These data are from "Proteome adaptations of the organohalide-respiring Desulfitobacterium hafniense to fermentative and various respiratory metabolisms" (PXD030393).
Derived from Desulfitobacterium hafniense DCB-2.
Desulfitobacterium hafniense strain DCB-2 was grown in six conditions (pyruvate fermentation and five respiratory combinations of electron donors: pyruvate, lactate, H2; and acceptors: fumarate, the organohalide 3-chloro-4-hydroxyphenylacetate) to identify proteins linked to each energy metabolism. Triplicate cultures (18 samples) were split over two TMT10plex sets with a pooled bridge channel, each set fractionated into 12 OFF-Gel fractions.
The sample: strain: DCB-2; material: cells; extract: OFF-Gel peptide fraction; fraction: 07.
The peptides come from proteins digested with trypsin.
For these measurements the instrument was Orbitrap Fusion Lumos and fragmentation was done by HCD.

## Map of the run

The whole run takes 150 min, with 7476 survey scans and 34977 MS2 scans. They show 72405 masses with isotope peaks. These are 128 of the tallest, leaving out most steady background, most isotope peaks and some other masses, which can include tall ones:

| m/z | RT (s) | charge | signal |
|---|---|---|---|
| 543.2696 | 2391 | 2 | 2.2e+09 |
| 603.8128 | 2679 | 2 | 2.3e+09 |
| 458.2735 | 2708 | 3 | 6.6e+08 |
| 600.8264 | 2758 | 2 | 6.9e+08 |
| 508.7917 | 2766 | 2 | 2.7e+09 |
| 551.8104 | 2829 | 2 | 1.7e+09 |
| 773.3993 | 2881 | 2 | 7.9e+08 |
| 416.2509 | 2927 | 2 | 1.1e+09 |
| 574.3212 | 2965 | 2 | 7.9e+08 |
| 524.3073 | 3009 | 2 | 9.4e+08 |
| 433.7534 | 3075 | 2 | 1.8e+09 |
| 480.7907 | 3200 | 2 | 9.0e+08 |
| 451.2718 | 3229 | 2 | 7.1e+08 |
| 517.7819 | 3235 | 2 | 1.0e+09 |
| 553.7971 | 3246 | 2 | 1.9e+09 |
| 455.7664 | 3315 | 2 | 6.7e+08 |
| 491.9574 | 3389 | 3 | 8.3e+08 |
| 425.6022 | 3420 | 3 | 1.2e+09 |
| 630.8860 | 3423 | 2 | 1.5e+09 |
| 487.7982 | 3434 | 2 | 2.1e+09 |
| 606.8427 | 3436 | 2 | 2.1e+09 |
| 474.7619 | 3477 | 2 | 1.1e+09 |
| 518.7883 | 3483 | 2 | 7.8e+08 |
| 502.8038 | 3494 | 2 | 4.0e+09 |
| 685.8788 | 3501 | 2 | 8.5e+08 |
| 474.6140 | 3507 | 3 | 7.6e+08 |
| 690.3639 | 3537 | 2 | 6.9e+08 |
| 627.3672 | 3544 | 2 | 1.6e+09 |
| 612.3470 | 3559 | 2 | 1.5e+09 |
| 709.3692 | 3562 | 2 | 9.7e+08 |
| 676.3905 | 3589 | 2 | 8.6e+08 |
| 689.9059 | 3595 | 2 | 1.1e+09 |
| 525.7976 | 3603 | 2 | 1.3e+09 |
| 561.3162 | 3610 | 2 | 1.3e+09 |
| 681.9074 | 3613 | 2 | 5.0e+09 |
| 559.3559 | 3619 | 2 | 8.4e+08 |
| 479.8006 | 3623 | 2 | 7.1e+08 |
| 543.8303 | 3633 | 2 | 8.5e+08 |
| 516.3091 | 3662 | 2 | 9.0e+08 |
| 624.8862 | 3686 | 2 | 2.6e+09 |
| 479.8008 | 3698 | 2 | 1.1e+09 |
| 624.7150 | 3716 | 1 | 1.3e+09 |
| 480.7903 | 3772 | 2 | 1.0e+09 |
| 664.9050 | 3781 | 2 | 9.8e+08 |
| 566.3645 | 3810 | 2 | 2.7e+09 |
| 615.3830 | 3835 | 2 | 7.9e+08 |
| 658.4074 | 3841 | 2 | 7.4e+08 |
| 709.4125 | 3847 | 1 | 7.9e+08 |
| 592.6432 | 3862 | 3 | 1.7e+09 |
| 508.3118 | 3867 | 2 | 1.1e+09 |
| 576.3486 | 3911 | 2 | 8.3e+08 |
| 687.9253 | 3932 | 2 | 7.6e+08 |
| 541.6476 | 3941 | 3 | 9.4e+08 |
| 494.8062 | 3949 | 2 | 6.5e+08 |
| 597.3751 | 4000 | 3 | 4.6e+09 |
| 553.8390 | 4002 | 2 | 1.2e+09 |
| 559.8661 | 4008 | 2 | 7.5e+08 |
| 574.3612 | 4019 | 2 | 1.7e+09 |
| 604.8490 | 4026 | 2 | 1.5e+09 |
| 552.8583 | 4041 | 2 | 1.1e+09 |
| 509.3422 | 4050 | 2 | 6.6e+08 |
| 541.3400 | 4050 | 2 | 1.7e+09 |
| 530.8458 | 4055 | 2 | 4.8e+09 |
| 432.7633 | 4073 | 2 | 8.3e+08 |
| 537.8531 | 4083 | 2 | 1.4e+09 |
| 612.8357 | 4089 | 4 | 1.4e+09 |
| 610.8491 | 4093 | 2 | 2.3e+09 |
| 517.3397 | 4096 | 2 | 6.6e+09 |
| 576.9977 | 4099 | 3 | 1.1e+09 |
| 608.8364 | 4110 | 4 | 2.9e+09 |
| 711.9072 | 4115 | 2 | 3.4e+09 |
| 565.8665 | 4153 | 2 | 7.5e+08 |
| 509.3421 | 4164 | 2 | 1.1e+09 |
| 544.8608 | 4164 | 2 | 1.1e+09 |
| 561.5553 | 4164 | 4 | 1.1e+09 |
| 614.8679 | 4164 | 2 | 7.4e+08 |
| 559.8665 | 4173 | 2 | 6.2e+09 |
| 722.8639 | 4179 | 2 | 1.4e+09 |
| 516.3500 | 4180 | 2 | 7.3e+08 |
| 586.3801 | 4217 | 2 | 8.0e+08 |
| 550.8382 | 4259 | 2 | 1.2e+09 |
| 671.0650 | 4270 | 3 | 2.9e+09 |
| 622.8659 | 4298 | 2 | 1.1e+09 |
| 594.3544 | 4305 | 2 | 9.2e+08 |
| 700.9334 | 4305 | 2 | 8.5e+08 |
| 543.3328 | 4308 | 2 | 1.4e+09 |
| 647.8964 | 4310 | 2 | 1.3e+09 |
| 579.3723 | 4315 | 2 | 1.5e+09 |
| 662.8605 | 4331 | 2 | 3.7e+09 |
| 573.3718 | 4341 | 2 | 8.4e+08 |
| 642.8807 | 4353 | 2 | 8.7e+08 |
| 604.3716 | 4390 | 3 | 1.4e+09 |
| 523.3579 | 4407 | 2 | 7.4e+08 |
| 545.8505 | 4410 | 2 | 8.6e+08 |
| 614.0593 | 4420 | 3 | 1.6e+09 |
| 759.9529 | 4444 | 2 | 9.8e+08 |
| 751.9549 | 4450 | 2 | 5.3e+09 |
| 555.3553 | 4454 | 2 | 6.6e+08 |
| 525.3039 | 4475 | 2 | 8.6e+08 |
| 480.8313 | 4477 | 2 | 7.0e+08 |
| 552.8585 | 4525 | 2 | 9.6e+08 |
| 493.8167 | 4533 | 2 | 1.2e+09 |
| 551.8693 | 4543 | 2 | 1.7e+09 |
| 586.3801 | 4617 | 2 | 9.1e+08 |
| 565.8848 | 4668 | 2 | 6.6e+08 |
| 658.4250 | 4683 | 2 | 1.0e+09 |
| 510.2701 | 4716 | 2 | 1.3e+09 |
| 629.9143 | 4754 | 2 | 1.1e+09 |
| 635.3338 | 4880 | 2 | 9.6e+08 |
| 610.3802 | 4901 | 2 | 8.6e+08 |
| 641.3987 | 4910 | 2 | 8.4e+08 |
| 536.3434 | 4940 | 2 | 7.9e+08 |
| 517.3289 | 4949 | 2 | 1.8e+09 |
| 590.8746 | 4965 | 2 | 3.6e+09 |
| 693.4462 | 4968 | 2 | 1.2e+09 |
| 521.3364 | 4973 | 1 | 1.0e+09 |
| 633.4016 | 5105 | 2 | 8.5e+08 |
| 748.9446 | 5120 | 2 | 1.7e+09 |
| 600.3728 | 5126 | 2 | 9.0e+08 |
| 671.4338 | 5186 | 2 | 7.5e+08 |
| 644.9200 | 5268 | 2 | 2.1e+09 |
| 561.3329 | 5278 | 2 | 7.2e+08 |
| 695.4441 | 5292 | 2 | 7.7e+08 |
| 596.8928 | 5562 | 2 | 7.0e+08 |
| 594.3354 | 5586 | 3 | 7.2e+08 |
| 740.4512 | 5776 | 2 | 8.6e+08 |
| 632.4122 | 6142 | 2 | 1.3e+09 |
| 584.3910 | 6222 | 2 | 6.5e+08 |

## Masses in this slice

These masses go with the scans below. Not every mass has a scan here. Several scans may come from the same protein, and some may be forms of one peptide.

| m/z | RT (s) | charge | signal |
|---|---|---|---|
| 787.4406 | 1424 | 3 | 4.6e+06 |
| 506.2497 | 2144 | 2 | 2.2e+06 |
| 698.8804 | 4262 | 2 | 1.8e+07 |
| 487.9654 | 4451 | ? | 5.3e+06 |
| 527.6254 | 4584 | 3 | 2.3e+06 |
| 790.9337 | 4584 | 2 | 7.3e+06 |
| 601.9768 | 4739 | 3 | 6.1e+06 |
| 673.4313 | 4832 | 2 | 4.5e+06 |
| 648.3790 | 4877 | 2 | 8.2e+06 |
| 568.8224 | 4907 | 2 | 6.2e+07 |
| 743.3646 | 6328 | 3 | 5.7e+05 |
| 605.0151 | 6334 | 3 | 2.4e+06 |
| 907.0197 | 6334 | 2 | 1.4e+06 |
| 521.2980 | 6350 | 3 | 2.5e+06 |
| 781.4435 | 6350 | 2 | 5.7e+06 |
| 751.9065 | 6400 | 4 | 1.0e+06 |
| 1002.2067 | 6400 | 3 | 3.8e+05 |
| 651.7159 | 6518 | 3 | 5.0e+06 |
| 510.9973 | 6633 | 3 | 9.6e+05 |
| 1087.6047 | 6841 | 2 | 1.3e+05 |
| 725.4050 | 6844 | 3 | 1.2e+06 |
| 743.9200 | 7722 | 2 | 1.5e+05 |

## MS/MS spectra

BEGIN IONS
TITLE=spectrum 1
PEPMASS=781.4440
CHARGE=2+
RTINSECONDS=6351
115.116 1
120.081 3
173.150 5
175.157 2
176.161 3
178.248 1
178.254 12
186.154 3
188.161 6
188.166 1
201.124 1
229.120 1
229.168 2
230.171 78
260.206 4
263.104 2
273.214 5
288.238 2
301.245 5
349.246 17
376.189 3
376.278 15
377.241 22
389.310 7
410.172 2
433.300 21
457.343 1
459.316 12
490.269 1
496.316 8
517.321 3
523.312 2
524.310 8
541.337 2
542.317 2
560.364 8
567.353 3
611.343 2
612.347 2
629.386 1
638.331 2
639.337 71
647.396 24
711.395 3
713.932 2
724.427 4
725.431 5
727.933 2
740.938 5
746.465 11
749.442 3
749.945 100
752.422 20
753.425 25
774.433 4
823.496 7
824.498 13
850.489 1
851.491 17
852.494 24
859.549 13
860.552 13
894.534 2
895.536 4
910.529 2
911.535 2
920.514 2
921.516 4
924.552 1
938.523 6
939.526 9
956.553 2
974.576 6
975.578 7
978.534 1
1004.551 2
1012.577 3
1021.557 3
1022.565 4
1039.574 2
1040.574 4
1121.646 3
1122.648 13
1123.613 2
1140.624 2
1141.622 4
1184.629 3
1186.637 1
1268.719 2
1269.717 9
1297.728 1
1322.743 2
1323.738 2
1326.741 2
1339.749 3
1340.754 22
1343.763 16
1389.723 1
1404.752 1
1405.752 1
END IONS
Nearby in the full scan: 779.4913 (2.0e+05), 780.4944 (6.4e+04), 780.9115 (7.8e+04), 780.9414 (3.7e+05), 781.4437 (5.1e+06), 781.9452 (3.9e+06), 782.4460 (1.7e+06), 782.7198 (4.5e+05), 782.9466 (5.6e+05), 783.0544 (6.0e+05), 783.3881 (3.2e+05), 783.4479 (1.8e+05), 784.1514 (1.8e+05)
Match: (tmt)-FFDLVSTM(ox)K(tmt)
Confidence in the match: 99%
Competing matches: none
From: Aminotransferase (Dhaf_2403, B8FTJ7)
Matched peaks: imm. F at 120.08; tag ion at 230.17; a1 at 349.25; int. FDL at 376.19; y1 at 376.28; b1 at 377.24; y2-CH4SO at 459.32; a2 at 496.32; y2 at 523.31; b2 at 524.31; y3-CH4SO at 560.36; a3 at 611.34; b3 at 639.34; y4-CH4SO at 647.40; y4 at 711.40; a4 at 724.43; y5-CH4SO at 746.47; p-CH4SO++ at 749.44; b4 at 752.42; a5 at 823.50; b5 at 851.49; y6-CH4SO at 859.55; y6-CH4SO 13C at 860.55; a6 at 910.53; a6 13C at 911.54; b6-H2O at 920.51; b6 at 938.52; y7-CH4SO at 974.58; y7-CH4SO 13C at 975.58; b7-H2O at 1021.56; b7 at 1039.57; y8-CH4SO at 1121.65

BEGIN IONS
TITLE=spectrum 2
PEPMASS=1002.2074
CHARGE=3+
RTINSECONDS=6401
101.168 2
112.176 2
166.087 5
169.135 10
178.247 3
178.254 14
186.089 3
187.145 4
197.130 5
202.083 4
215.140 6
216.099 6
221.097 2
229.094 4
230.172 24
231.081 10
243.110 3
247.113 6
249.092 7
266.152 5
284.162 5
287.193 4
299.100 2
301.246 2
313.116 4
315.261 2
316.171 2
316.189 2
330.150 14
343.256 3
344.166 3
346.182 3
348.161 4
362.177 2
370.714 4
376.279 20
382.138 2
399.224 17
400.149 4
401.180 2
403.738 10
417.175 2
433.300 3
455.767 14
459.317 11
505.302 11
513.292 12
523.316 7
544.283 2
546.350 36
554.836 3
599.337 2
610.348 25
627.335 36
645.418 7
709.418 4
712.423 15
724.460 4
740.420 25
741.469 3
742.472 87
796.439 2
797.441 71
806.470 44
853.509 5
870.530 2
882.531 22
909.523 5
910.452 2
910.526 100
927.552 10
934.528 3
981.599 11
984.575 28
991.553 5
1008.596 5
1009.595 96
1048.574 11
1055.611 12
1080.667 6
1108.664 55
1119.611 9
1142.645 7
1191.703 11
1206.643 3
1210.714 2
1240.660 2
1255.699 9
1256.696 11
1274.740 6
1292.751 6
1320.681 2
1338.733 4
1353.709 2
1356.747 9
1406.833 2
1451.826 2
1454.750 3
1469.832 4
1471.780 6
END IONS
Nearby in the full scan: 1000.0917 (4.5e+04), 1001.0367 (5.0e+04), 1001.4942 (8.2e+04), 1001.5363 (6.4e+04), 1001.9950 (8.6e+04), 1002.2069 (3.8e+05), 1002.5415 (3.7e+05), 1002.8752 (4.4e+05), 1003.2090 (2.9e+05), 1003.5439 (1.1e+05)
Match: (tmt)-GPENIGLVVM(ox)TITNNSAGGQPVSM(ox)K(tmt)
Confidence in the match: 99%
Competing matches: none
From: Tryptophanase (tnaA, Q24Q61)
Matched peaks: int. PV-CO at 169.14; int. GQ at 186.09; int. TI-CO at 187.15; int. PV at 197.13; int. NS at 202.08; int. TI at 215.14; int. TN at 216.10; int. M(ox)T-CO at 221.10; int. NN at 229.09; tag ion at 230.17; int. M(ox)T-H2O at 231.08; int. GGQ at 243.11; int. VM(ox) at 247.11; int. M(ox)T at 249.09; int. PVS-H2O at 266.15; int. PVS at 284.16; b1 at 287.19; int. TIT at 316.19; int. VM(ox)T-H2O at 330.15; int. M(ox)TI-H2O at 344.17; int. VVM(ox) at 346.18; int. VM(ox)T at 348.16; int. M(ox)TI at 362.18; y1 at 376.28; y5++ at 403.74; int. TNNS at 417.18; y2-CH4SO at 459.32; y2-H2O at 505.30; b3 at 513.29; y2 at 523.32; y3-CH4SO at 546.35; a4 at 599.34; y3 at 610.35; b4 at 627.34; y4-CH4SO at 645.42; y4 at 709.42; a5 at 712.42; b5 at 740.42; y5-CH4SO at 742.47; b6 at 797.44; y5 at 806.47; y6-CH4SO at 870.53; a7 at 882.53; b7 at 910.53; y7-CH4SO at 927.55; y6 at 934.53; a8 at 981.60; y8-CH4SO at 984.58; y7 at 991.55; b8 at 1009.60; y8 at 1048.57; y9-CH4SO at 1055.61; a9 at 1080.67; b9 at 1108.66; y9 at 1119.61; y10-CH4SO at 1142.65; b10-CH4SO at 1191.70; y10 at 1206.64; b10 at 1255.70; y11-CH4SO at 1256.70; b11-CH4SO at 1292.75; y11 at 1320.68; b11-H2O at 1338.73; b11 at 1356.75; b12-H2O at 1451.83; b12 at 1469.83; y13-CH4SO at 1471.78

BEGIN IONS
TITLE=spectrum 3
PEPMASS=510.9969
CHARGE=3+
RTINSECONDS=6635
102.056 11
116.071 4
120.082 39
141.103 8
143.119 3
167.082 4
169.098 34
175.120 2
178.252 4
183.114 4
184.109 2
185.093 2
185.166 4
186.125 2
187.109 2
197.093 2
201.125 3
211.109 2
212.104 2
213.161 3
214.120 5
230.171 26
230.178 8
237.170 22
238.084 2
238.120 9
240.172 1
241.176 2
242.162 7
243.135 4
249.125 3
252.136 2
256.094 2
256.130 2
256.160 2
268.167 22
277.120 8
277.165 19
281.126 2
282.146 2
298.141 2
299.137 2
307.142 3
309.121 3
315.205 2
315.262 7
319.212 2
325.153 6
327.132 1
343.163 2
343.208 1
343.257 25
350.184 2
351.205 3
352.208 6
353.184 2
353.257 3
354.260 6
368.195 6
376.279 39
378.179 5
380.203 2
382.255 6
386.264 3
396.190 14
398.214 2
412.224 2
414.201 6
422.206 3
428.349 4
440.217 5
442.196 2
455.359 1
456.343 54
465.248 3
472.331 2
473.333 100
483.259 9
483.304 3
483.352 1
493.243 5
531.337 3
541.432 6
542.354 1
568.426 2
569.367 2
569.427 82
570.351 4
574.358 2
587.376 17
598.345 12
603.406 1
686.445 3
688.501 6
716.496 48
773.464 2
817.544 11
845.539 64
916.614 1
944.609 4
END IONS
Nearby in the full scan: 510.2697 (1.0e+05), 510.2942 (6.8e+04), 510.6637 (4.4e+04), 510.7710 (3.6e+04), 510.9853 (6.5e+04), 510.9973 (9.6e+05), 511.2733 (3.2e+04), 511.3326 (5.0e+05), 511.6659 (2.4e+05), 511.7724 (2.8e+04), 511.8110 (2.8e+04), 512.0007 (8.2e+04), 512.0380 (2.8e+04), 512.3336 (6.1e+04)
Match: (tmt)-IIIFEVNPK(tmt)
Confidence in the match: 99%
Competing matches: none
From: Probable butyrate:acetyl-CoA coenzyme A-transferase (Dhaf_2858, B8FXG2)
Matched peaks: imm. E at 102.06; imm. F at 120.08; int. NP-CO at 184.11; int. VN-CO at 186.13; int. NP at 212.10; int. VN at 214.12; tag ion at 230.17; y2++ at 237.17; int. FE-CO at 249.13; int. FE at 277.12; a1 at 315.26; int. EVN-H2O at 325.15; int. EVN at 343.16; b1 at 343.26; y1 at 376.28; a2 at 428.35; int. EVNP at 440.22; b2 at 456.34; y2 at 473.33; a3 at 541.43; y3-H2O at 569.37; b3 at 569.43; y3-NH3 at 570.35; y3 at 587.38; y4 at 686.45; a4 at 688.50; b4 at 716.50; a5 at 817.54; b5 at 845.54; a6 at 916.61; b6 at 944.61

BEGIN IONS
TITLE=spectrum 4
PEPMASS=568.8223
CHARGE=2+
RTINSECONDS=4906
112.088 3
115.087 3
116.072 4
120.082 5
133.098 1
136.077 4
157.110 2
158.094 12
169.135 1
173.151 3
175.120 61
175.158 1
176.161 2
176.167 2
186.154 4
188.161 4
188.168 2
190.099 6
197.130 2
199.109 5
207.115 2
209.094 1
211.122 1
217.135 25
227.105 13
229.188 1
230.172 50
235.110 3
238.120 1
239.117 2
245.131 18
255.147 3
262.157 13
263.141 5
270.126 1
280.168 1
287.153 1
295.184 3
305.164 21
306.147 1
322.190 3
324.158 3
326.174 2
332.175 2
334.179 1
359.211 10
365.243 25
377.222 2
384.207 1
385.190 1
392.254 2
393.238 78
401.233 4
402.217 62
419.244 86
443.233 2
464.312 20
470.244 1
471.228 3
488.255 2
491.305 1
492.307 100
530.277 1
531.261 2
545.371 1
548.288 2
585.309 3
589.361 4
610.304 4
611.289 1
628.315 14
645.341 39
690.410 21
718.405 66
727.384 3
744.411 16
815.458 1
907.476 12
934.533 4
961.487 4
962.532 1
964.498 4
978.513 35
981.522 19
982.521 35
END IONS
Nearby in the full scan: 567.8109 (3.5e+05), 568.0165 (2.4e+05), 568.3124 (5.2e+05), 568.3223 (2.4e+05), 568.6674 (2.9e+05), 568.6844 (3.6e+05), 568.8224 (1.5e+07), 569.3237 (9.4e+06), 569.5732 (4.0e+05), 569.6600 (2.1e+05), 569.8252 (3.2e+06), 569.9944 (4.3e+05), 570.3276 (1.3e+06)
Match: (tmt)-YVPEPFR
Confidence in the match: 99%
Competing matches: none
From: Tryptophanase (tnaA, Q24Q61)
Matched peaks: imm. R-NH3 at 112.09; imm. F at 120.08; imm. Y at 136.08; y1-H2O at 157.11; y1-NH3 at 158.09; int. VP-CO at 169.14; y1 at 175.12; int. VP at 197.13; int. PE-CO at 199.11; int. PE-H2O at 209.09; int. PF-CO at 217.14; int. PE at 227.11; tag ion at 230.17; int. PF at 245.13; y2-NH3 at 305.16; int. PEP-H2O at 306.15; y2 at 322.19; int. PEP at 324.16; int. VPE at 326.17; a1 at 365.24; b1 at 393.24; y3-H2O at 401.23; y3-NH3 at 402.22; y3 at 419.24; a2 at 464.31; int. PEPF at 471.23; b2 at 492.31; y4-H2O at 530.28; y4-NH3 at 531.26; y4 at 548.29; b3 at 589.36; y5-NH3 at 628.32; y5 at 645.34; a4 at 690.41; b4 at 718.41; y6-NH3 at 727.38; y6 at 744.41; b5 at 815.46; a6 at 934.53; b6 at 962.53

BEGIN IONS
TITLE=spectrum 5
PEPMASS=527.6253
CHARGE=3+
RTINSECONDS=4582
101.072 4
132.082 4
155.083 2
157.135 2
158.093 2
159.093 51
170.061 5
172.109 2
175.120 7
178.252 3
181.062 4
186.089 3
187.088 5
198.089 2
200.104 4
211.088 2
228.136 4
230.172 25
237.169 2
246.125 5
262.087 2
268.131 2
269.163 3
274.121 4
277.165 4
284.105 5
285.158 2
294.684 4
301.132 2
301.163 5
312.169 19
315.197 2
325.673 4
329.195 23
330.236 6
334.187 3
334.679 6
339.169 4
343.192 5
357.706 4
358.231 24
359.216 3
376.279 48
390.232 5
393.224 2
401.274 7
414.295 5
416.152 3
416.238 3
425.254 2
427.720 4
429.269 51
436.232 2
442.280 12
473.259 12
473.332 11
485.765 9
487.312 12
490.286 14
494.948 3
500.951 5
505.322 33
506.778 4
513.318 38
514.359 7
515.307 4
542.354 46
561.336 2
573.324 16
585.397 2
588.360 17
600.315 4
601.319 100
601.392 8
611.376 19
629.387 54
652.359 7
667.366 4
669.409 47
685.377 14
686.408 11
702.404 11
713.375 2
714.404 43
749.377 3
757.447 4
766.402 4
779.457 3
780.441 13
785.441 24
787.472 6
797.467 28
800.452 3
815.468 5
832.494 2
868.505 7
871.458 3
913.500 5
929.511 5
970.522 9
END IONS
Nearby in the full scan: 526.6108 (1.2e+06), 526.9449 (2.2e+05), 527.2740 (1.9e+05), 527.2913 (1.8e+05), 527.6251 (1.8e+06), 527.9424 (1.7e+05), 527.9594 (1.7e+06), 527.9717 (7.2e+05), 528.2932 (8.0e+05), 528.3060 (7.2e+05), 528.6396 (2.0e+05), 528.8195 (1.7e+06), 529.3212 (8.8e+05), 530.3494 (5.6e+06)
Match: (tmt)-QALSWNM(ox)EK(tmt)
Confidence in the match: 99%
Competing matches: none
From: Aminotransferase (Dhaf_2403, B8FTJ7)
Matched peaks: imm. Q at 101.07; imm. W at 159.09; tag ion at 230.17; a1 at 330.24; b1 at 358.23; y1 at 376.28; a2 at 401.27; b2 at 429.27; y2-H2O at 487.31; y2 at 505.32; a3 at 514.36; b3 at 542.35; y3-CH4SO at 588.36; a4 at 601.39; b4-H2O at 611.38; b4 at 629.39; y3 at 652.36; y4-CH4SO at 702.40; y4-NH3 at 749.38; y4 at 766.40; a5 at 787.47; b5 at 815.47; b6 at 929.51

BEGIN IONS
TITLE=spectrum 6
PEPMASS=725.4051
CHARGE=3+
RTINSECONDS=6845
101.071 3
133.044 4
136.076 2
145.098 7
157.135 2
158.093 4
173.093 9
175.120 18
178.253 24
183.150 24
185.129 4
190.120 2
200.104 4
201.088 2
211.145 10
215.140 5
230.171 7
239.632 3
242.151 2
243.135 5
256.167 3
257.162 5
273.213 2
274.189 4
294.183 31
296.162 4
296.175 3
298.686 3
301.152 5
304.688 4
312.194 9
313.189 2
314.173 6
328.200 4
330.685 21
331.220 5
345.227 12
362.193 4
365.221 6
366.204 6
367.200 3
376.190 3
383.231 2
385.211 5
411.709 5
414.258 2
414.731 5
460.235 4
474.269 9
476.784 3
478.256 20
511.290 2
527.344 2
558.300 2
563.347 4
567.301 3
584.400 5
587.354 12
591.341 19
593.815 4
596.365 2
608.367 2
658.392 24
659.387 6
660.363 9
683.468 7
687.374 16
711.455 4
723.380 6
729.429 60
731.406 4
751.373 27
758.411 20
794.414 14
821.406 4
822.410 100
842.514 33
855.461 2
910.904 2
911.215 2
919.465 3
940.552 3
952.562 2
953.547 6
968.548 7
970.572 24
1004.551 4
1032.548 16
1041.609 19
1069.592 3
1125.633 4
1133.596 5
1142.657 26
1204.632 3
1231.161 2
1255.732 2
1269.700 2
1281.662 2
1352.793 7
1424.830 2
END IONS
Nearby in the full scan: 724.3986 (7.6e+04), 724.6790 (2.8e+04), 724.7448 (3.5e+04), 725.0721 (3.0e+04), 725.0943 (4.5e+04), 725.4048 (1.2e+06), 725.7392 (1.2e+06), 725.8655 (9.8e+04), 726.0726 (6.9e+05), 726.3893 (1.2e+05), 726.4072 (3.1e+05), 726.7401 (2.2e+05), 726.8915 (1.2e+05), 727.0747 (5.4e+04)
Match: (tmt)-TM(ox)LC(cam)APITAQLAALEAVR
Confidence in the match: 99%
Competing matches: none
From: Aminotransferase (Dhaf_2403, B8FTJ7)
Matched peaks: imm. Q at 101.07; imm. C(cam) at 133.04; int. TA-CO at 145.10; int. LA-CO at 157.14; y1-NH3 at 158.09; int. TA at 173.09; y1 at 175.12; int. PI-CO at 183.15; int. LA at 185.13; int. AQ at 200.10; int. EA at 201.09; int. PI at 211.15; int. IT at 215.14; tag ion at 230.17; int. QL at 242.15; int. LE at 243.14; int. LAA at 256.17; y2-NH3 at 257.16; y2 at 274.19; y5++ at 294.18; int. ALE-H2O at 296.16; int. TAQ at 301.15; int. PIT at 312.19; int. AQL at 313.19; int. ALE at 314.17; y3-NH3 at 328.20; b1 at 331.22; y3 at 345.23; y7++ at 365.22; int. APIT at 383.23; int. AALE at 385.21; b2-CH4SO at 414.26; y4 at 474.27; y9-H2O++ at 476.78; b2 at 478.26; int. PITAQ at 511.29; b3-CH4SO at 527.34; a3 at 563.35; y5 at 587.35; b3 at 591.34; y6 at 658.39; b4-CH4SO at 687.37; a4 at 723.38; y7 at 729.43; b4 at 751.37; b5-CH4SO at 758.41; a5 at 794.41; b5 at 822.41; y8 at 842.51; b6-CH4SO at 855.46; b6 at 919.47; y9-H2O at 952.56; y9-NH3 at 953.55; b7-CH4SO at 968.55; y9 at 970.57; a7 at 1004.55; b7 at 1032.55; y10 at 1041.61; b8-CH4SO at 1069.59; y11-NH3 at 1125.63; b8 at 1133.60; y11 at 1142.66; b9 at 1204.63; y12 at 1255.73; y13 at 1352.79

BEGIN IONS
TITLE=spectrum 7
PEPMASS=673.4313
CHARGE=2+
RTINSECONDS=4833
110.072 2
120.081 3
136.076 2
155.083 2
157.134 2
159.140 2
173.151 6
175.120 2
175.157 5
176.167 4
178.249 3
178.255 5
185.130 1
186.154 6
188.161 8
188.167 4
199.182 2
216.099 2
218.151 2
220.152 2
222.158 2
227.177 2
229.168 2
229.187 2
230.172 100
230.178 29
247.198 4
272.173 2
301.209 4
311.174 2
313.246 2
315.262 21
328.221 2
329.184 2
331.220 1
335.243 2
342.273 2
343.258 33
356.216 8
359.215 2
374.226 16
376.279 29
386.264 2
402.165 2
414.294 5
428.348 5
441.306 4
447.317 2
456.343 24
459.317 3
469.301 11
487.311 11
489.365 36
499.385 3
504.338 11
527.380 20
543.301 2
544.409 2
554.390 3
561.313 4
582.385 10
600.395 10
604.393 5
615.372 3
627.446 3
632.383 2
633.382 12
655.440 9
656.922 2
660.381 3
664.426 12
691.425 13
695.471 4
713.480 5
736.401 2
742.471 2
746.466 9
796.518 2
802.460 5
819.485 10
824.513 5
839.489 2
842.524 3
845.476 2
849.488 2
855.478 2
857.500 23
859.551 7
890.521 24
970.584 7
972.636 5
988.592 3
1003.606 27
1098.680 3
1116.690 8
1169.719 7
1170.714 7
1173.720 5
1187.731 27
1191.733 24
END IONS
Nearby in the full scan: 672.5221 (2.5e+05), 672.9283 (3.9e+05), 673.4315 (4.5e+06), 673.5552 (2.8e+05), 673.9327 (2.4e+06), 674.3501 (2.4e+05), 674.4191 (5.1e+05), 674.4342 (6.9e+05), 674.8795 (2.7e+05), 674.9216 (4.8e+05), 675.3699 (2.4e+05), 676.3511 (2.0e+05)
Match: (tmt)-IIAQSDLK(tmt)
Confidence in the match: 99%
Competing matches: none
From: Probable butyrate:acetyl-CoA coenzyme A-transferase (Dhaf_2858, B8FXG2)
Matched peaks: tag ion at 230.17; a1 at 315.26; b1 at 343.26; y1 at 376.28; int. AQSD at 402.17; a2 at 428.35; b2 at 456.34; y2 at 489.37; a3 at 499.39; b3 at 527.38; y3 at 604.39; a4 at 627.45; b4 at 655.44; p-H2O++ at 664.43; y4 at 691.43; b5 at 742.47; y5-NH3 at 802.46; y5 at 819.49; b6-H2O at 839.49; b6 at 857.50; y6 at 890.52; b7 at 970.58; y7 at 1003.61

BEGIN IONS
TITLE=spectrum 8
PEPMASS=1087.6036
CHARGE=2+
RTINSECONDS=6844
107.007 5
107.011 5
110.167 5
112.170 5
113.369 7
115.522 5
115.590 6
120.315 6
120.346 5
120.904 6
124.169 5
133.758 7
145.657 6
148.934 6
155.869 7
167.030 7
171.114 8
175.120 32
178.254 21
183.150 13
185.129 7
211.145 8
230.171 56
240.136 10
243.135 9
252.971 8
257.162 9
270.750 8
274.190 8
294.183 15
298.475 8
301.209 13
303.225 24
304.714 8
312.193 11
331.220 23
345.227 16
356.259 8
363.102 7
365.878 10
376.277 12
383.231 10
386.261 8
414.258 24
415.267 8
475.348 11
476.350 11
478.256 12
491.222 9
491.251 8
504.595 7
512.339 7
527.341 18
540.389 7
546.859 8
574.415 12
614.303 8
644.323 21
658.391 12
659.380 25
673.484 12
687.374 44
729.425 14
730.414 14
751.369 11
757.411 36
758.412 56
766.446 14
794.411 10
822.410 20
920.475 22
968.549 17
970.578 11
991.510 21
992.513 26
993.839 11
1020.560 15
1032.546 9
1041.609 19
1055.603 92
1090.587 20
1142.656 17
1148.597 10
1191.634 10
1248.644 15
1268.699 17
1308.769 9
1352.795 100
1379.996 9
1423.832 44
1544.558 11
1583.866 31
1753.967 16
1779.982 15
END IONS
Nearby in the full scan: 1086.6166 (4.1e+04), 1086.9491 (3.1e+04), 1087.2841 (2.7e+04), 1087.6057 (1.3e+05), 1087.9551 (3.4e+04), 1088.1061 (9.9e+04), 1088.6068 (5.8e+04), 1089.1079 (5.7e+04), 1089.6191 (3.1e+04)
Same neutral mass as scan 6, at another charge and at about the same time. Shared peaks include scan 6's y2, y3, y6, y7, y9, y10, y11 and y13.
Match: (tmt)-TM(ox)LC(cam)APITAQLAALEAVR
Confidence in the match: 99%
Competing matches: none
From: Aminotransferase (Dhaf_2403, B8FTJ7)
Matched peaks: y1 at 175.12; tag ion at 230.17; y2-NH3 at 257.16; y2 at 274.19; int. PIT-H2O at 294.18; a1 at 303.23; int. PIT at 312.19; b1 at 331.22; y3 at 345.23; int. APIT at 383.23; b2-CH4SO at 414.26; b2 at 478.26; b3-CH4SO at 527.34; y6 at 658.39; b4-CH4SO at 687.37; y7 at 729.43; b4 at 751.37; b5-CH4SO at 758.41; a5 at 794.41; b5 at 822.41; b7-CH4SO at 968.55; y9 at 970.58; b7 at 1032.55; y10 at 1041.61; p-CH4SO++ at 1055.60; y11 at 1142.66; b10-CH4SO at 1268.70; y13 at 1352.80; y14 at 1423.83; y15 at 1583.87; y17-CH4SO at 1779.98

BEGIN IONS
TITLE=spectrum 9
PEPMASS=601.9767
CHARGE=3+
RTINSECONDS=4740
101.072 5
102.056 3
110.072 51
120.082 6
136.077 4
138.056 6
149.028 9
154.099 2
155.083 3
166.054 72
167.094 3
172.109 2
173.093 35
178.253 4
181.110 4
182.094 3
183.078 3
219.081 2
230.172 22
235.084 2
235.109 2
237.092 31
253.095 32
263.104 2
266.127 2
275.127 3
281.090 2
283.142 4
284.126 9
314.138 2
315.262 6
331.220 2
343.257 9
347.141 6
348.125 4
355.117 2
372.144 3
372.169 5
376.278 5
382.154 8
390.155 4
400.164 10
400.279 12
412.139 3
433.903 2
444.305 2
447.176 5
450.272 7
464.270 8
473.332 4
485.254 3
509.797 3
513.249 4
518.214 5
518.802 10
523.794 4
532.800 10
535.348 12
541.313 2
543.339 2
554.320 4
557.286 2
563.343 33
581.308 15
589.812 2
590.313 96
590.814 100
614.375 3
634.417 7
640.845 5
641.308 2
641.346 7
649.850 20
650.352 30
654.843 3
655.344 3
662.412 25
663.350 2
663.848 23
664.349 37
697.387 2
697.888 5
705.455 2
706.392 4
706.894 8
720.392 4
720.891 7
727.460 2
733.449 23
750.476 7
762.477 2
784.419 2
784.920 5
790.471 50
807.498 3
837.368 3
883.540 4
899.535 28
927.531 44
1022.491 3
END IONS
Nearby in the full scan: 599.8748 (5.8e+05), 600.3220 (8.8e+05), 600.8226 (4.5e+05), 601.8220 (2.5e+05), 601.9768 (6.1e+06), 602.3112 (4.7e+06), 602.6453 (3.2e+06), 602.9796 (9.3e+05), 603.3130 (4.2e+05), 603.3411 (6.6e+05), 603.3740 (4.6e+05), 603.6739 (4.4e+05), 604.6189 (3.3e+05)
Match: (tmt)-IGYVAGHHDFIQAM(ox)
Confidence in the match: 99%
Competing matches: none
From: Aminotransferase (Dhaf_2403, B8FTJ7)
Matched peaks: imm. Q at 101.07; y1-CH4SO at 102.06; imm. H at 110.07; imm. F at 120.08; imm. Y at 136.08; y1 at 166.05; y2-CH4SO at 173.09; y2-H2O at 219.08; tag ion at 230.17; int. DF-CO at 235.11; y2 at 237.09; int. HD at 253.10; int. DF at 263.10; int. AGH at 266.13; int. HH at 275.13; a1 at 315.26; b1 at 343.26; y3-H2O at 347.14; y3-NH3 at 348.13; int. HHD at 390.16; int. HDF at 400.16; b2 at 400.28; int. GHHD at 447.18; b7++ at 464.27; int. HDFI at 513.25; b8-H2O++ at 523.79; b8++ at 532.80; a3 at 535.35; b3 at 563.34; b9-H2O++ at 581.31; b9++ at 590.31; b9++ 13C at 590.81; a4 at 634.42; b10-H2O++ at 654.84; b10-H2O++ 13C at 655.34; b4 at 662.41; b10++ at 663.85; a5 at 705.46; b11++ at 720.39; b5 at 733.45; a6 at 762.48; b12++ at 784.42; b6 at 790.47; a7 at 899.54; b7 at 927.53

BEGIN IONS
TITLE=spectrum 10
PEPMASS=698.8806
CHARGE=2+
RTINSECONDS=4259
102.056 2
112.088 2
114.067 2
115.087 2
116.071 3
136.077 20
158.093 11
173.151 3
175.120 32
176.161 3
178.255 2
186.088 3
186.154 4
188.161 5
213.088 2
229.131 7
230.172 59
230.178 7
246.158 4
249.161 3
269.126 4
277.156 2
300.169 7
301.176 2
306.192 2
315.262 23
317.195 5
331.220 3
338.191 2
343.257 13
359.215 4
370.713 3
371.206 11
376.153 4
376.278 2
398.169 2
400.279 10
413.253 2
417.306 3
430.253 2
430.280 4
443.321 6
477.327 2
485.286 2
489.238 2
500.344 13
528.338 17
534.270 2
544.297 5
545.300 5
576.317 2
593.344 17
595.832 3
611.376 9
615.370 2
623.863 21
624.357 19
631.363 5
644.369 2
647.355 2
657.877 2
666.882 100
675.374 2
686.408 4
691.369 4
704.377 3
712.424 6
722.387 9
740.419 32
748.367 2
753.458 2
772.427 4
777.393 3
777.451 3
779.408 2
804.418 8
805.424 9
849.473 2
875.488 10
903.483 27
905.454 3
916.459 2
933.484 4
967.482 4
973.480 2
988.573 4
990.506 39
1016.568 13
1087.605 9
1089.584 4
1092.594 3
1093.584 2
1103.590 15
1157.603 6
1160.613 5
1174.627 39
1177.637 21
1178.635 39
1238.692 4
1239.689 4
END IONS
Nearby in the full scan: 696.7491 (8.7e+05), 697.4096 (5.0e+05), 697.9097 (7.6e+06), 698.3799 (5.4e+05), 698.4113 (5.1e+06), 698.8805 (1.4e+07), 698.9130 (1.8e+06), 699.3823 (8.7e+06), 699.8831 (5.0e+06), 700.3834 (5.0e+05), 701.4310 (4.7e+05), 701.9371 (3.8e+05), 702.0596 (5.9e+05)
Match: (tmt)-IGQM(ox)EYLAAR
Confidence in the match: 99%
Competing matches: none
From: Tryptophanase (tnaA, Q24Q61)
Matched peaks: imm. E at 102.06; imm. R-NH3 at 112.09; imm. Y at 136.08; y1-NH3 at 158.09; y1 at 175.12; y2-NH3 at 229.13; tag ion at 230.17; y2 at 246.16; y3-NH3 at 300.17; a1 at 315.26; y3 at 317.20; b1 at 343.26; b2 at 400.28; y4-NH3 at 413.25; y4 at 430.28; a3 at 500.34; b3 at 528.34; y5-NH3 at 576.32; y5 at 593.34; b4-CH4SO at 611.38; p-CH4SO++ at 666.88; b4 at 675.37; y6-H2O at 704.38; y6 at 722.39; b5-CH4SO at 740.42; b5 at 804.42; y7-CH4SO at 805.42; b6-CH4SO at 903.48; y8-CH4SO at 933.48; b6 at 967.48; y9-CH4SO at 990.51; b7-CH4SO at 1016.57; b8-CH4SO at 1087.61

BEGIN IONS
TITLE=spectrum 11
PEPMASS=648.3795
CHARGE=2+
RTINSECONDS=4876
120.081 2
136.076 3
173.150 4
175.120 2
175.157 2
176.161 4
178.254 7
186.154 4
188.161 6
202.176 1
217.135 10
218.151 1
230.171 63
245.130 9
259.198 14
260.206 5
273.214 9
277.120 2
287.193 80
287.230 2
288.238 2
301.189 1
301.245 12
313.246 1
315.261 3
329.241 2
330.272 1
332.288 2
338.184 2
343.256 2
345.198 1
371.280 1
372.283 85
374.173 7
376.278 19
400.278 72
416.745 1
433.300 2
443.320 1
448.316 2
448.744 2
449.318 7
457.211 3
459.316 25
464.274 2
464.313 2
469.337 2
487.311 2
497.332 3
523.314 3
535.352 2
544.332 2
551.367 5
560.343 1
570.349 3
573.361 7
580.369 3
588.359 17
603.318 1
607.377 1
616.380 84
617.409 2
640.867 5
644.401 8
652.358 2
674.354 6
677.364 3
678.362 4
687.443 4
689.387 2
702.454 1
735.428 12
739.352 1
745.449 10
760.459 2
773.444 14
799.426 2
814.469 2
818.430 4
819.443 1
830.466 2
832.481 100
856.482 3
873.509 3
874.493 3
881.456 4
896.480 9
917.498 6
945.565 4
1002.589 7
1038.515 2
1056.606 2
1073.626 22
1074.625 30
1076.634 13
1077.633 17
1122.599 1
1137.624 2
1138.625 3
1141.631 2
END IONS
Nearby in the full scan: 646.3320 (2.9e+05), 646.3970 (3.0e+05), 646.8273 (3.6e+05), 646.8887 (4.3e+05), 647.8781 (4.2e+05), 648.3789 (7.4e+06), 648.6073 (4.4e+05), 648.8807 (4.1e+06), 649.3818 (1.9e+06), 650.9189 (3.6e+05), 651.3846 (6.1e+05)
Match: (tmt)-GIPFEM(ox)K(tmt)
Confidence in the match: 99%
Competing matches: none
From: Addiction module antitoxin, RelB/DinJ family (Dhaf_3445, B8FPN1)
Matched peaks: imm. F at 120.08; tag ion at 230.17; a1 at 259.20; b1 at 287.19; a2 at 372.28; int. PFE at 374.17; y1 at 376.28; b2 at 400.28; y5-CH4SO++ at 416.75; y5++ at 448.74; y2-CH4SO at 459.32; a3 at 469.34; b3 at 497.33; y2 at 523.31; y3-CH4SO at 588.36; p-CH4SO++ at 616.38; b4 at 644.40; y3 at 652.36; y4-CH4SO at 735.43; a5 at 745.45; b5 at 773.44; y4 at 799.43; y5-CH4SO at 832.48; b6-CH4SO at 856.48; y5 at 896.48; y6-CH4SO at 945.57

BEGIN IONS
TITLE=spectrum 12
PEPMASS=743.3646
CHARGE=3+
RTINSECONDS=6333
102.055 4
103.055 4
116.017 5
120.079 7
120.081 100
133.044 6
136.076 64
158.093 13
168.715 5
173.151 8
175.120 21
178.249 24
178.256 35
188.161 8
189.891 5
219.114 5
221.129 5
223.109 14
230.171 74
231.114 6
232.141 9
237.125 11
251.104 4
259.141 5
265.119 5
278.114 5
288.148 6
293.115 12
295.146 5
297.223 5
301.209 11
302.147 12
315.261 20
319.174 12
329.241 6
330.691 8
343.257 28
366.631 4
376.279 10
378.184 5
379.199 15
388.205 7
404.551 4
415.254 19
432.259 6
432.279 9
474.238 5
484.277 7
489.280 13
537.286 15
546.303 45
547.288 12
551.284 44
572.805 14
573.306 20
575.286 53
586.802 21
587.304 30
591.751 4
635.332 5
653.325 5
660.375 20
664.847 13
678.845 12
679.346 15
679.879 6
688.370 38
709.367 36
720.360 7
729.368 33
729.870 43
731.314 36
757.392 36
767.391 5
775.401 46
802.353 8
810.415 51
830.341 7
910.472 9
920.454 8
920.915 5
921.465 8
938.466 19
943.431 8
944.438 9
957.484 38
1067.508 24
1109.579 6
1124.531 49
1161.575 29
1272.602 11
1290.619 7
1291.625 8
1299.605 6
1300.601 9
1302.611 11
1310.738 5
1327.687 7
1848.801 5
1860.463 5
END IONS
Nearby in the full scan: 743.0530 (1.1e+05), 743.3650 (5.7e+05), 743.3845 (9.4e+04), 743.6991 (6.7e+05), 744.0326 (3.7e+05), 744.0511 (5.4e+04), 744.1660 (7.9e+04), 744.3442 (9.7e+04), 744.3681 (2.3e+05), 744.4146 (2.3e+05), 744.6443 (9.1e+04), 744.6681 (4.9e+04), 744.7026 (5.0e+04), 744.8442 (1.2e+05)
Match: (tmt)-ANC(cam)ISYEGFFTYGGLSGR
Confidence in the match: 99%
Competing matches: none
From: Tryptophanase (tnaA, Q24Q61)
Matched peaks: imm. E at 102.06; imm. F at 120.08; imm. C(cam) at 133.04; imm. Y at 136.08; y1-NH3 at 158.09; y1 at 175.12; int. SY-CO at 223.11; tag ion at 230.17; y2 at 232.14; int. TY-CO at 237.13; int. SY at 251.10; int. TY at 265.12; int. YGG at 278.11; int. YE at 293.12; int. FF at 295.15; b1 at 301.21; y3-NH3 at 302.15; y3 at 319.17; b2 at 415.25; y4 at 432.26; y5 at 489.28; y6 at 546.30; a3 at 547.29; b3 at 575.29; a4 at 660.38; b4 at 688.37; y7 at 709.37; b5-H2O at 757.39; b5 at 775.40; y8 at 810.42; a6 at 910.47; b6-H2O at 920.45; b6-H2O 13C at 921.47; b6 at 938.47; y9 at 957.48; b7 at 1067.51; b8 at 1124.53; y11 at 1161.58; y12-H2O at 1272.60; y12 at 1290.62; y12 13C at 1291.63

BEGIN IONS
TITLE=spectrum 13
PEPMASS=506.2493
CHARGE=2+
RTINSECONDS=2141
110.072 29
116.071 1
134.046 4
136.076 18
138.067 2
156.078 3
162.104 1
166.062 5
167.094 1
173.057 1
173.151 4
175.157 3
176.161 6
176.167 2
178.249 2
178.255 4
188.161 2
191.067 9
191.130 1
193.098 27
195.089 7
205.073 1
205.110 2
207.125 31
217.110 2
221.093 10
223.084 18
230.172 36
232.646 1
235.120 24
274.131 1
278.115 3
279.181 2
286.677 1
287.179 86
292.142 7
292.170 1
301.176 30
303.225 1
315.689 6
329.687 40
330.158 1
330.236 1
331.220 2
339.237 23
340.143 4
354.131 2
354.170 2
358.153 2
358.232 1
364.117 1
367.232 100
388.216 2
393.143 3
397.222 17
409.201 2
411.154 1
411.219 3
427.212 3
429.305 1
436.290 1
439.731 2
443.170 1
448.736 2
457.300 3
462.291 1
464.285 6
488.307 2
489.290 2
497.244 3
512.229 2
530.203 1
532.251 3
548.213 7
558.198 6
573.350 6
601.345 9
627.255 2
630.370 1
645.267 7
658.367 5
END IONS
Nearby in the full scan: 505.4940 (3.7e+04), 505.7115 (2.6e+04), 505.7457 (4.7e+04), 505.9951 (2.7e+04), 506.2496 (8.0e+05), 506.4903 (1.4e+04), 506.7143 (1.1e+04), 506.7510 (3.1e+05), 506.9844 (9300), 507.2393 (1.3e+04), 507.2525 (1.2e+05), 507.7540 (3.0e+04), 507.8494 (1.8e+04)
Match: (tmt)-HPHGYGD
Confidence in the match: 99%
Competing matches: none
From: UDP-glucose 4-epimerase (Dhaf_4455, B8FVQ7)
Matched peaks: imm. H at 110.07; y1 at 134.05; imm. Y at 136.08; int. HG-CO at 167.09; y2-H2O at 173.06; y2 at 191.07; int. GY-CO at 193.10; int. HG at 195.09; int. PH-CO at 207.13; int. GY at 221.09; tag ion at 230.17; int. PH at 235.12; int. GYG at 278.12; int. PHG at 292.14; b4++ at 329.69; a1 at 339.24; y3 at 354.13; int. HGY at 358.15; b1 at 367.23; y4-H2O at 393.14; y4 at 411.15; b5++ at 411.22; a2 at 436.29; b6++ at 439.73; b2 at 464.29; p-H2O++ at 497.24; int. PHGYG at 512.23; y5-H2O at 530.20; y5 at 548.21; a3 at 573.35; b3 at 601.35; y6-H2O at 627.26; a4 at 630.37; y6 at 645.27; b4 at 658.37

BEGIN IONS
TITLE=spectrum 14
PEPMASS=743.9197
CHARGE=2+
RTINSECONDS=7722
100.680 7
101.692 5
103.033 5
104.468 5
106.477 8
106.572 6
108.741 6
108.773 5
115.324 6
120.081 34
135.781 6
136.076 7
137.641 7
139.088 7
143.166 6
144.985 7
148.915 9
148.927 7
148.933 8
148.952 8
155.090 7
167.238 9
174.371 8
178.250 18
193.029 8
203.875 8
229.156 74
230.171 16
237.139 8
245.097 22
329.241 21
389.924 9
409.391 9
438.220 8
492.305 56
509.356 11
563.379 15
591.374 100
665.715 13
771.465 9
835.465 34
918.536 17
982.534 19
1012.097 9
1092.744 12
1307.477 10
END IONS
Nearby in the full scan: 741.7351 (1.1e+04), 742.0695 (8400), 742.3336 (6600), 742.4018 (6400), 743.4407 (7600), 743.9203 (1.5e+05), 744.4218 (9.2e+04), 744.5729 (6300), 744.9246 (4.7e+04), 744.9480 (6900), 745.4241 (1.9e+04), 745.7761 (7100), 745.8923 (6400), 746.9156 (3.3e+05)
Match: (tmt)-VYVPM(ox)FIYPL
Confidence in the match: 85%
Competing matches: (tmt)-VYVP(ox)MFIYPL, 15%
From: Transport permease protein (Dhaf_4466, B8FVR7)
Matched peaks (top candidate): imm. F at 120.08; imm. Y at 136.08; y2 at 229.16; tag ion at 230.17; int. PM(ox) at 245.10; b1 at 329.24; b2 at 492.31; a3 at 563.38; b3 at 591.37; b5-CH4SO at 771.47; b5 at 835.47; b6-CH4SO at 918.54; b6 at 982.53

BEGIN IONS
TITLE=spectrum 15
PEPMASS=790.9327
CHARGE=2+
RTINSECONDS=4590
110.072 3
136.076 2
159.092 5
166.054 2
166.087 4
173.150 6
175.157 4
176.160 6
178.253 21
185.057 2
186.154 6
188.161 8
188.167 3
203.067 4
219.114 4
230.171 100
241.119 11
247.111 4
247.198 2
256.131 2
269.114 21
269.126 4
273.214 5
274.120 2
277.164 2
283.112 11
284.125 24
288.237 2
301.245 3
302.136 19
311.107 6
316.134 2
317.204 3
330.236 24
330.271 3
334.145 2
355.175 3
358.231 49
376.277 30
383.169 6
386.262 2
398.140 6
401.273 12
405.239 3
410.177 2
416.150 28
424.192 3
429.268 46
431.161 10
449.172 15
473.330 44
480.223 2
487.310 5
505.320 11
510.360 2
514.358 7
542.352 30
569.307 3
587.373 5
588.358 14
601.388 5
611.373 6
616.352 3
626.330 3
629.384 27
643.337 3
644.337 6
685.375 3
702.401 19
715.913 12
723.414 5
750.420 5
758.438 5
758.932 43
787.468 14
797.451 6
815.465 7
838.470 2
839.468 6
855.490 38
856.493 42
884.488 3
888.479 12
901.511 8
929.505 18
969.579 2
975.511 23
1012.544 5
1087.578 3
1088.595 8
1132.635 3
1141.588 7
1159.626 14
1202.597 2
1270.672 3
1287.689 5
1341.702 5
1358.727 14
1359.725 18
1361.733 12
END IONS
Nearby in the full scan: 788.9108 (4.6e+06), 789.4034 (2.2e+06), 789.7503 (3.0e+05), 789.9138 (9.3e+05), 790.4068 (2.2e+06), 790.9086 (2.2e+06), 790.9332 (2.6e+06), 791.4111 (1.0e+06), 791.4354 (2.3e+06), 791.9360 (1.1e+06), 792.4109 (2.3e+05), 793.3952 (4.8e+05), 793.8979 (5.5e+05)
The same neutral mass as scan 5, in a different charge state and at about the same time. The peaks in common include scan 5's b1, b2, b3, b4, b5, b6, y1 and y2.
Match: (tmt)-QALSWNM(ox)EK(tmt)
Confidence in the match: 99%
Competing matches: none
From: Aminotransferase (Dhaf_2403, B8FTJ7)
Matched peaks: imm. W at 159.09; tag ion at 230.17; a1 at 330.24; b1 at 358.23; y1 at 376.28; a2 at 401.27; b2 at 429.27; y2-H2O at 487.31; y2 at 505.32; a3 at 514.36; b3 at 542.35; y3-CH4SO at 588.36; a4 at 601.39; b4-H2O at 611.37; b4 at 629.38; y4-CH4SO at 702.40; p-CH4SO++ at 758.93; a5 at 787.47; b5-H2O at 797.45; b5 at 815.47; y5-CH4SO at 888.48; a6 at 901.51; b6 at 929.51; y6-CH4SO at 975.51; b7-CH4SO at 1012.54; y7-CH4SO at 1088.60; b8-CH4SO at 1141.59

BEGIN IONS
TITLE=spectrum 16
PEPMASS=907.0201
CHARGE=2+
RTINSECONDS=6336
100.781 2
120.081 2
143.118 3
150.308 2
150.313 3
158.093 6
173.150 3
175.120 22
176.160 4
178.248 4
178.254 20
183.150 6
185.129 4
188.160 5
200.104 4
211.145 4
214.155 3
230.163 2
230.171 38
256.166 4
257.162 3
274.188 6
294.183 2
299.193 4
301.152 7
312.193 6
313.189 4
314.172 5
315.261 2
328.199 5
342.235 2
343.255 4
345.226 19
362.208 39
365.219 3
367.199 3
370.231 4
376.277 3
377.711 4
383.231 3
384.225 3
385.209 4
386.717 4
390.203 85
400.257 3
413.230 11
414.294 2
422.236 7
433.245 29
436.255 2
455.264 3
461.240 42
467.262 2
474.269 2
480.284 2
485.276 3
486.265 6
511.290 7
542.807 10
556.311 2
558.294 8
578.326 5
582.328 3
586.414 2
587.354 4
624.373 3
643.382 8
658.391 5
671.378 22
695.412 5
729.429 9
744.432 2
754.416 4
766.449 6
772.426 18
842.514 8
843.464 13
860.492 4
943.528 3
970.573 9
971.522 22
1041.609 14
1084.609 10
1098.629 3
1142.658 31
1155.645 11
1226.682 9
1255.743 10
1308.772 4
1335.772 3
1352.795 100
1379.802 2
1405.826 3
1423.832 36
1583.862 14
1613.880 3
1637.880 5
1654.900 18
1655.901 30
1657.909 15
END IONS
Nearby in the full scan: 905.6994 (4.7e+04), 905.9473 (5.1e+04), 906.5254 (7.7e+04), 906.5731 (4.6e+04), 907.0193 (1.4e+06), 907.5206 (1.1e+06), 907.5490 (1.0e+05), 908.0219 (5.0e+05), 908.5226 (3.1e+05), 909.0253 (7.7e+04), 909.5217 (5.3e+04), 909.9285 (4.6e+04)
Compared with scan 8, this peptide measures about 361.17 Da lighter. Recurring here: that scan's y3, y6, y7, y9, y10, y11, y13 and y14. Moved by the same mass: that scan's b4 to 390.20 (b1 here), b5 to 461.24 (b2 here), b7 to 671.38 (b4 here).
Match: (tmt)-C(cam)APITAQLAALEAVR
Confidence in the match: 99%
Competing matches: none
From: Aminotransferase (Dhaf_2403, B8FTJ7)
Matched peaks: y1-NH3 at 158.09; y1 at 175.12; int. PI-CO at 183.15; int. LA at 185.13; int. AQ at 200.10; int. PI at 211.15; tag ion at 230.17; int. LAA at 256.17; y2-NH3 at 257.16; y2 at 274.19; int. PIT-H2O at 294.18; int. TAQ at 301.15; int. PIT at 312.19; int. AQL at 313.19; int. ALE at 314.17; y3-NH3 at 328.20; y3 at 345.23; a1 at 362.21; y7++ at 365.22; int. APIT at 383.23; int. AQLA at 384.23; int. AALE at 385.21; b1 at 390.20; a2 at 433.25; b2 at 461.24; y4 at 474.27; int. PITAQ at 511.29; b3 at 558.29; y5 at 587.35; int. PITAQL at 624.37; a4 at 643.38; y6 at 658.39; b4 at 671.38; y7 at 729.43; a5 at 744.43; b5-H2O at 754.42; b5 at 772.43; y8 at 842.51; b6 at 843.46; a7 at 943.53; y9 at 970.57; b7 at 971.52; y10 at 1041.61; b8 at 1084.61; y11 at 1142.66; b9 at 1155.65; b10 at 1226.68; y12 at 1255.74; y13-NH3 at 1335.77; y13 at 1352.80; y14-H2O at 1405.83; y14 at 1423.83

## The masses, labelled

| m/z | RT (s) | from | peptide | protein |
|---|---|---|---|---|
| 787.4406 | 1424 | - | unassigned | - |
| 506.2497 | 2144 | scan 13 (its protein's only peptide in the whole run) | (tmt)-HPHGYGD | UDP-glucose 4-epimerase (B8FVQ7) (rests on one peptide) |
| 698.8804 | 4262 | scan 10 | (tmt)-IGQM(ox)EYLAAR | tnaA |
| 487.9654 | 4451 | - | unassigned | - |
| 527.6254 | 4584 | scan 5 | (tmt)-QALSWNM(ox)EK(tmt) | Aminotransferase (B8FTJ7) |
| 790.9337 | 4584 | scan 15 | (tmt)-QALSWNM(ox)EK(tmt) | Aminotransferase (B8FTJ7) |
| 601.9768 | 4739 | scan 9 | (tmt)-IGYVAGHHDFIQAM(ox) | Aminotransferase (B8FTJ7) |
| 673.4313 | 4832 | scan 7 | (tmt)-IIAQSDLK(tmt) | Probable butyrate:acetyl-CoA coenzyme A-transferase (B8FXG2) |
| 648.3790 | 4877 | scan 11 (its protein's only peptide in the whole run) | (tmt)-GIPFEM(ox)K(tmt) | Addiction module antitoxin, RelB/DinJ family (B8FPN1) (rests on one peptide) |
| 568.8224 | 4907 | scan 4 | (tmt)-YVPEPFR | tnaA |
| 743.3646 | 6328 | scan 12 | (tmt)-ANC(cam)ISYEGFFTYGGLSGR | tnaA |
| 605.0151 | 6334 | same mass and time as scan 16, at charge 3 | (tmt)-C(cam)APITAQLAALEAVR | Aminotransferase (B8FTJ7) |
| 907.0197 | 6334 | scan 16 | (tmt)-C(cam)APITAQLAALEAVR | Aminotransferase (B8FTJ7) |
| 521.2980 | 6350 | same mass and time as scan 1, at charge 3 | (tmt)-FFDLVSTM(ox)K(tmt) | Aminotransferase (B8FTJ7) |
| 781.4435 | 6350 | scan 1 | (tmt)-FFDLVSTM(ox)K(tmt) | Aminotransferase (B8FTJ7) |
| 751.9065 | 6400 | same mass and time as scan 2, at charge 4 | (tmt)-GPENIGLVVM(ox)TITNNSAGGQPVSM(ox)K(tmt) | tnaA |
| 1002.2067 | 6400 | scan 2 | (tmt)-GPENIGLVVM(ox)TITNNSAGGQPVSM(ox)K(tmt) | tnaA |
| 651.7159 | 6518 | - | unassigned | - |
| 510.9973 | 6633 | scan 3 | (tmt)-IIIFEVNPK(tmt) | Probable butyrate:acetyl-CoA coenzyme A-transferase (B8FXG2) |
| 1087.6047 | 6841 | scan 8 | (tmt)-TM(ox)LC(cam)APITAQLAALEAVR | Aminotransferase (B8FTJ7) |
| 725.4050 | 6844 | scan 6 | (tmt)-TM(ox)LC(cam)APITAQLAALEAVR | Aminotransferase (B8FTJ7) |
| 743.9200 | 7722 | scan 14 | (tmt)-VYVPM(ox)FIYPL (site uncertain) | Transport permease protein (B8FVR7) |

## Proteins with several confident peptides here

- Scans 1, 5, 6, 8, 9, 15 and 16: 5 peptides of Aminotransferase (Dhaf_2403, B8FTJ7). These scans cover residues 20-28, 72-80, 243-256 and 263-280 of its 387 residues.
- Scans 2, 4, 10 and 12: 4 peptides of Tryptophanase (tnaA, Q24Q61). These scans cover residues 10-16, 178-202, 289-306 and 328-337 of its 467 residues.
- Scans 3 and 7: 2 peptides of Probable butyrate:acetyl-CoA coenzyme A-transferase (Dhaf_2858, B8FXG2). These scans cover residues 151-159 and 229-236 of its 446 residues.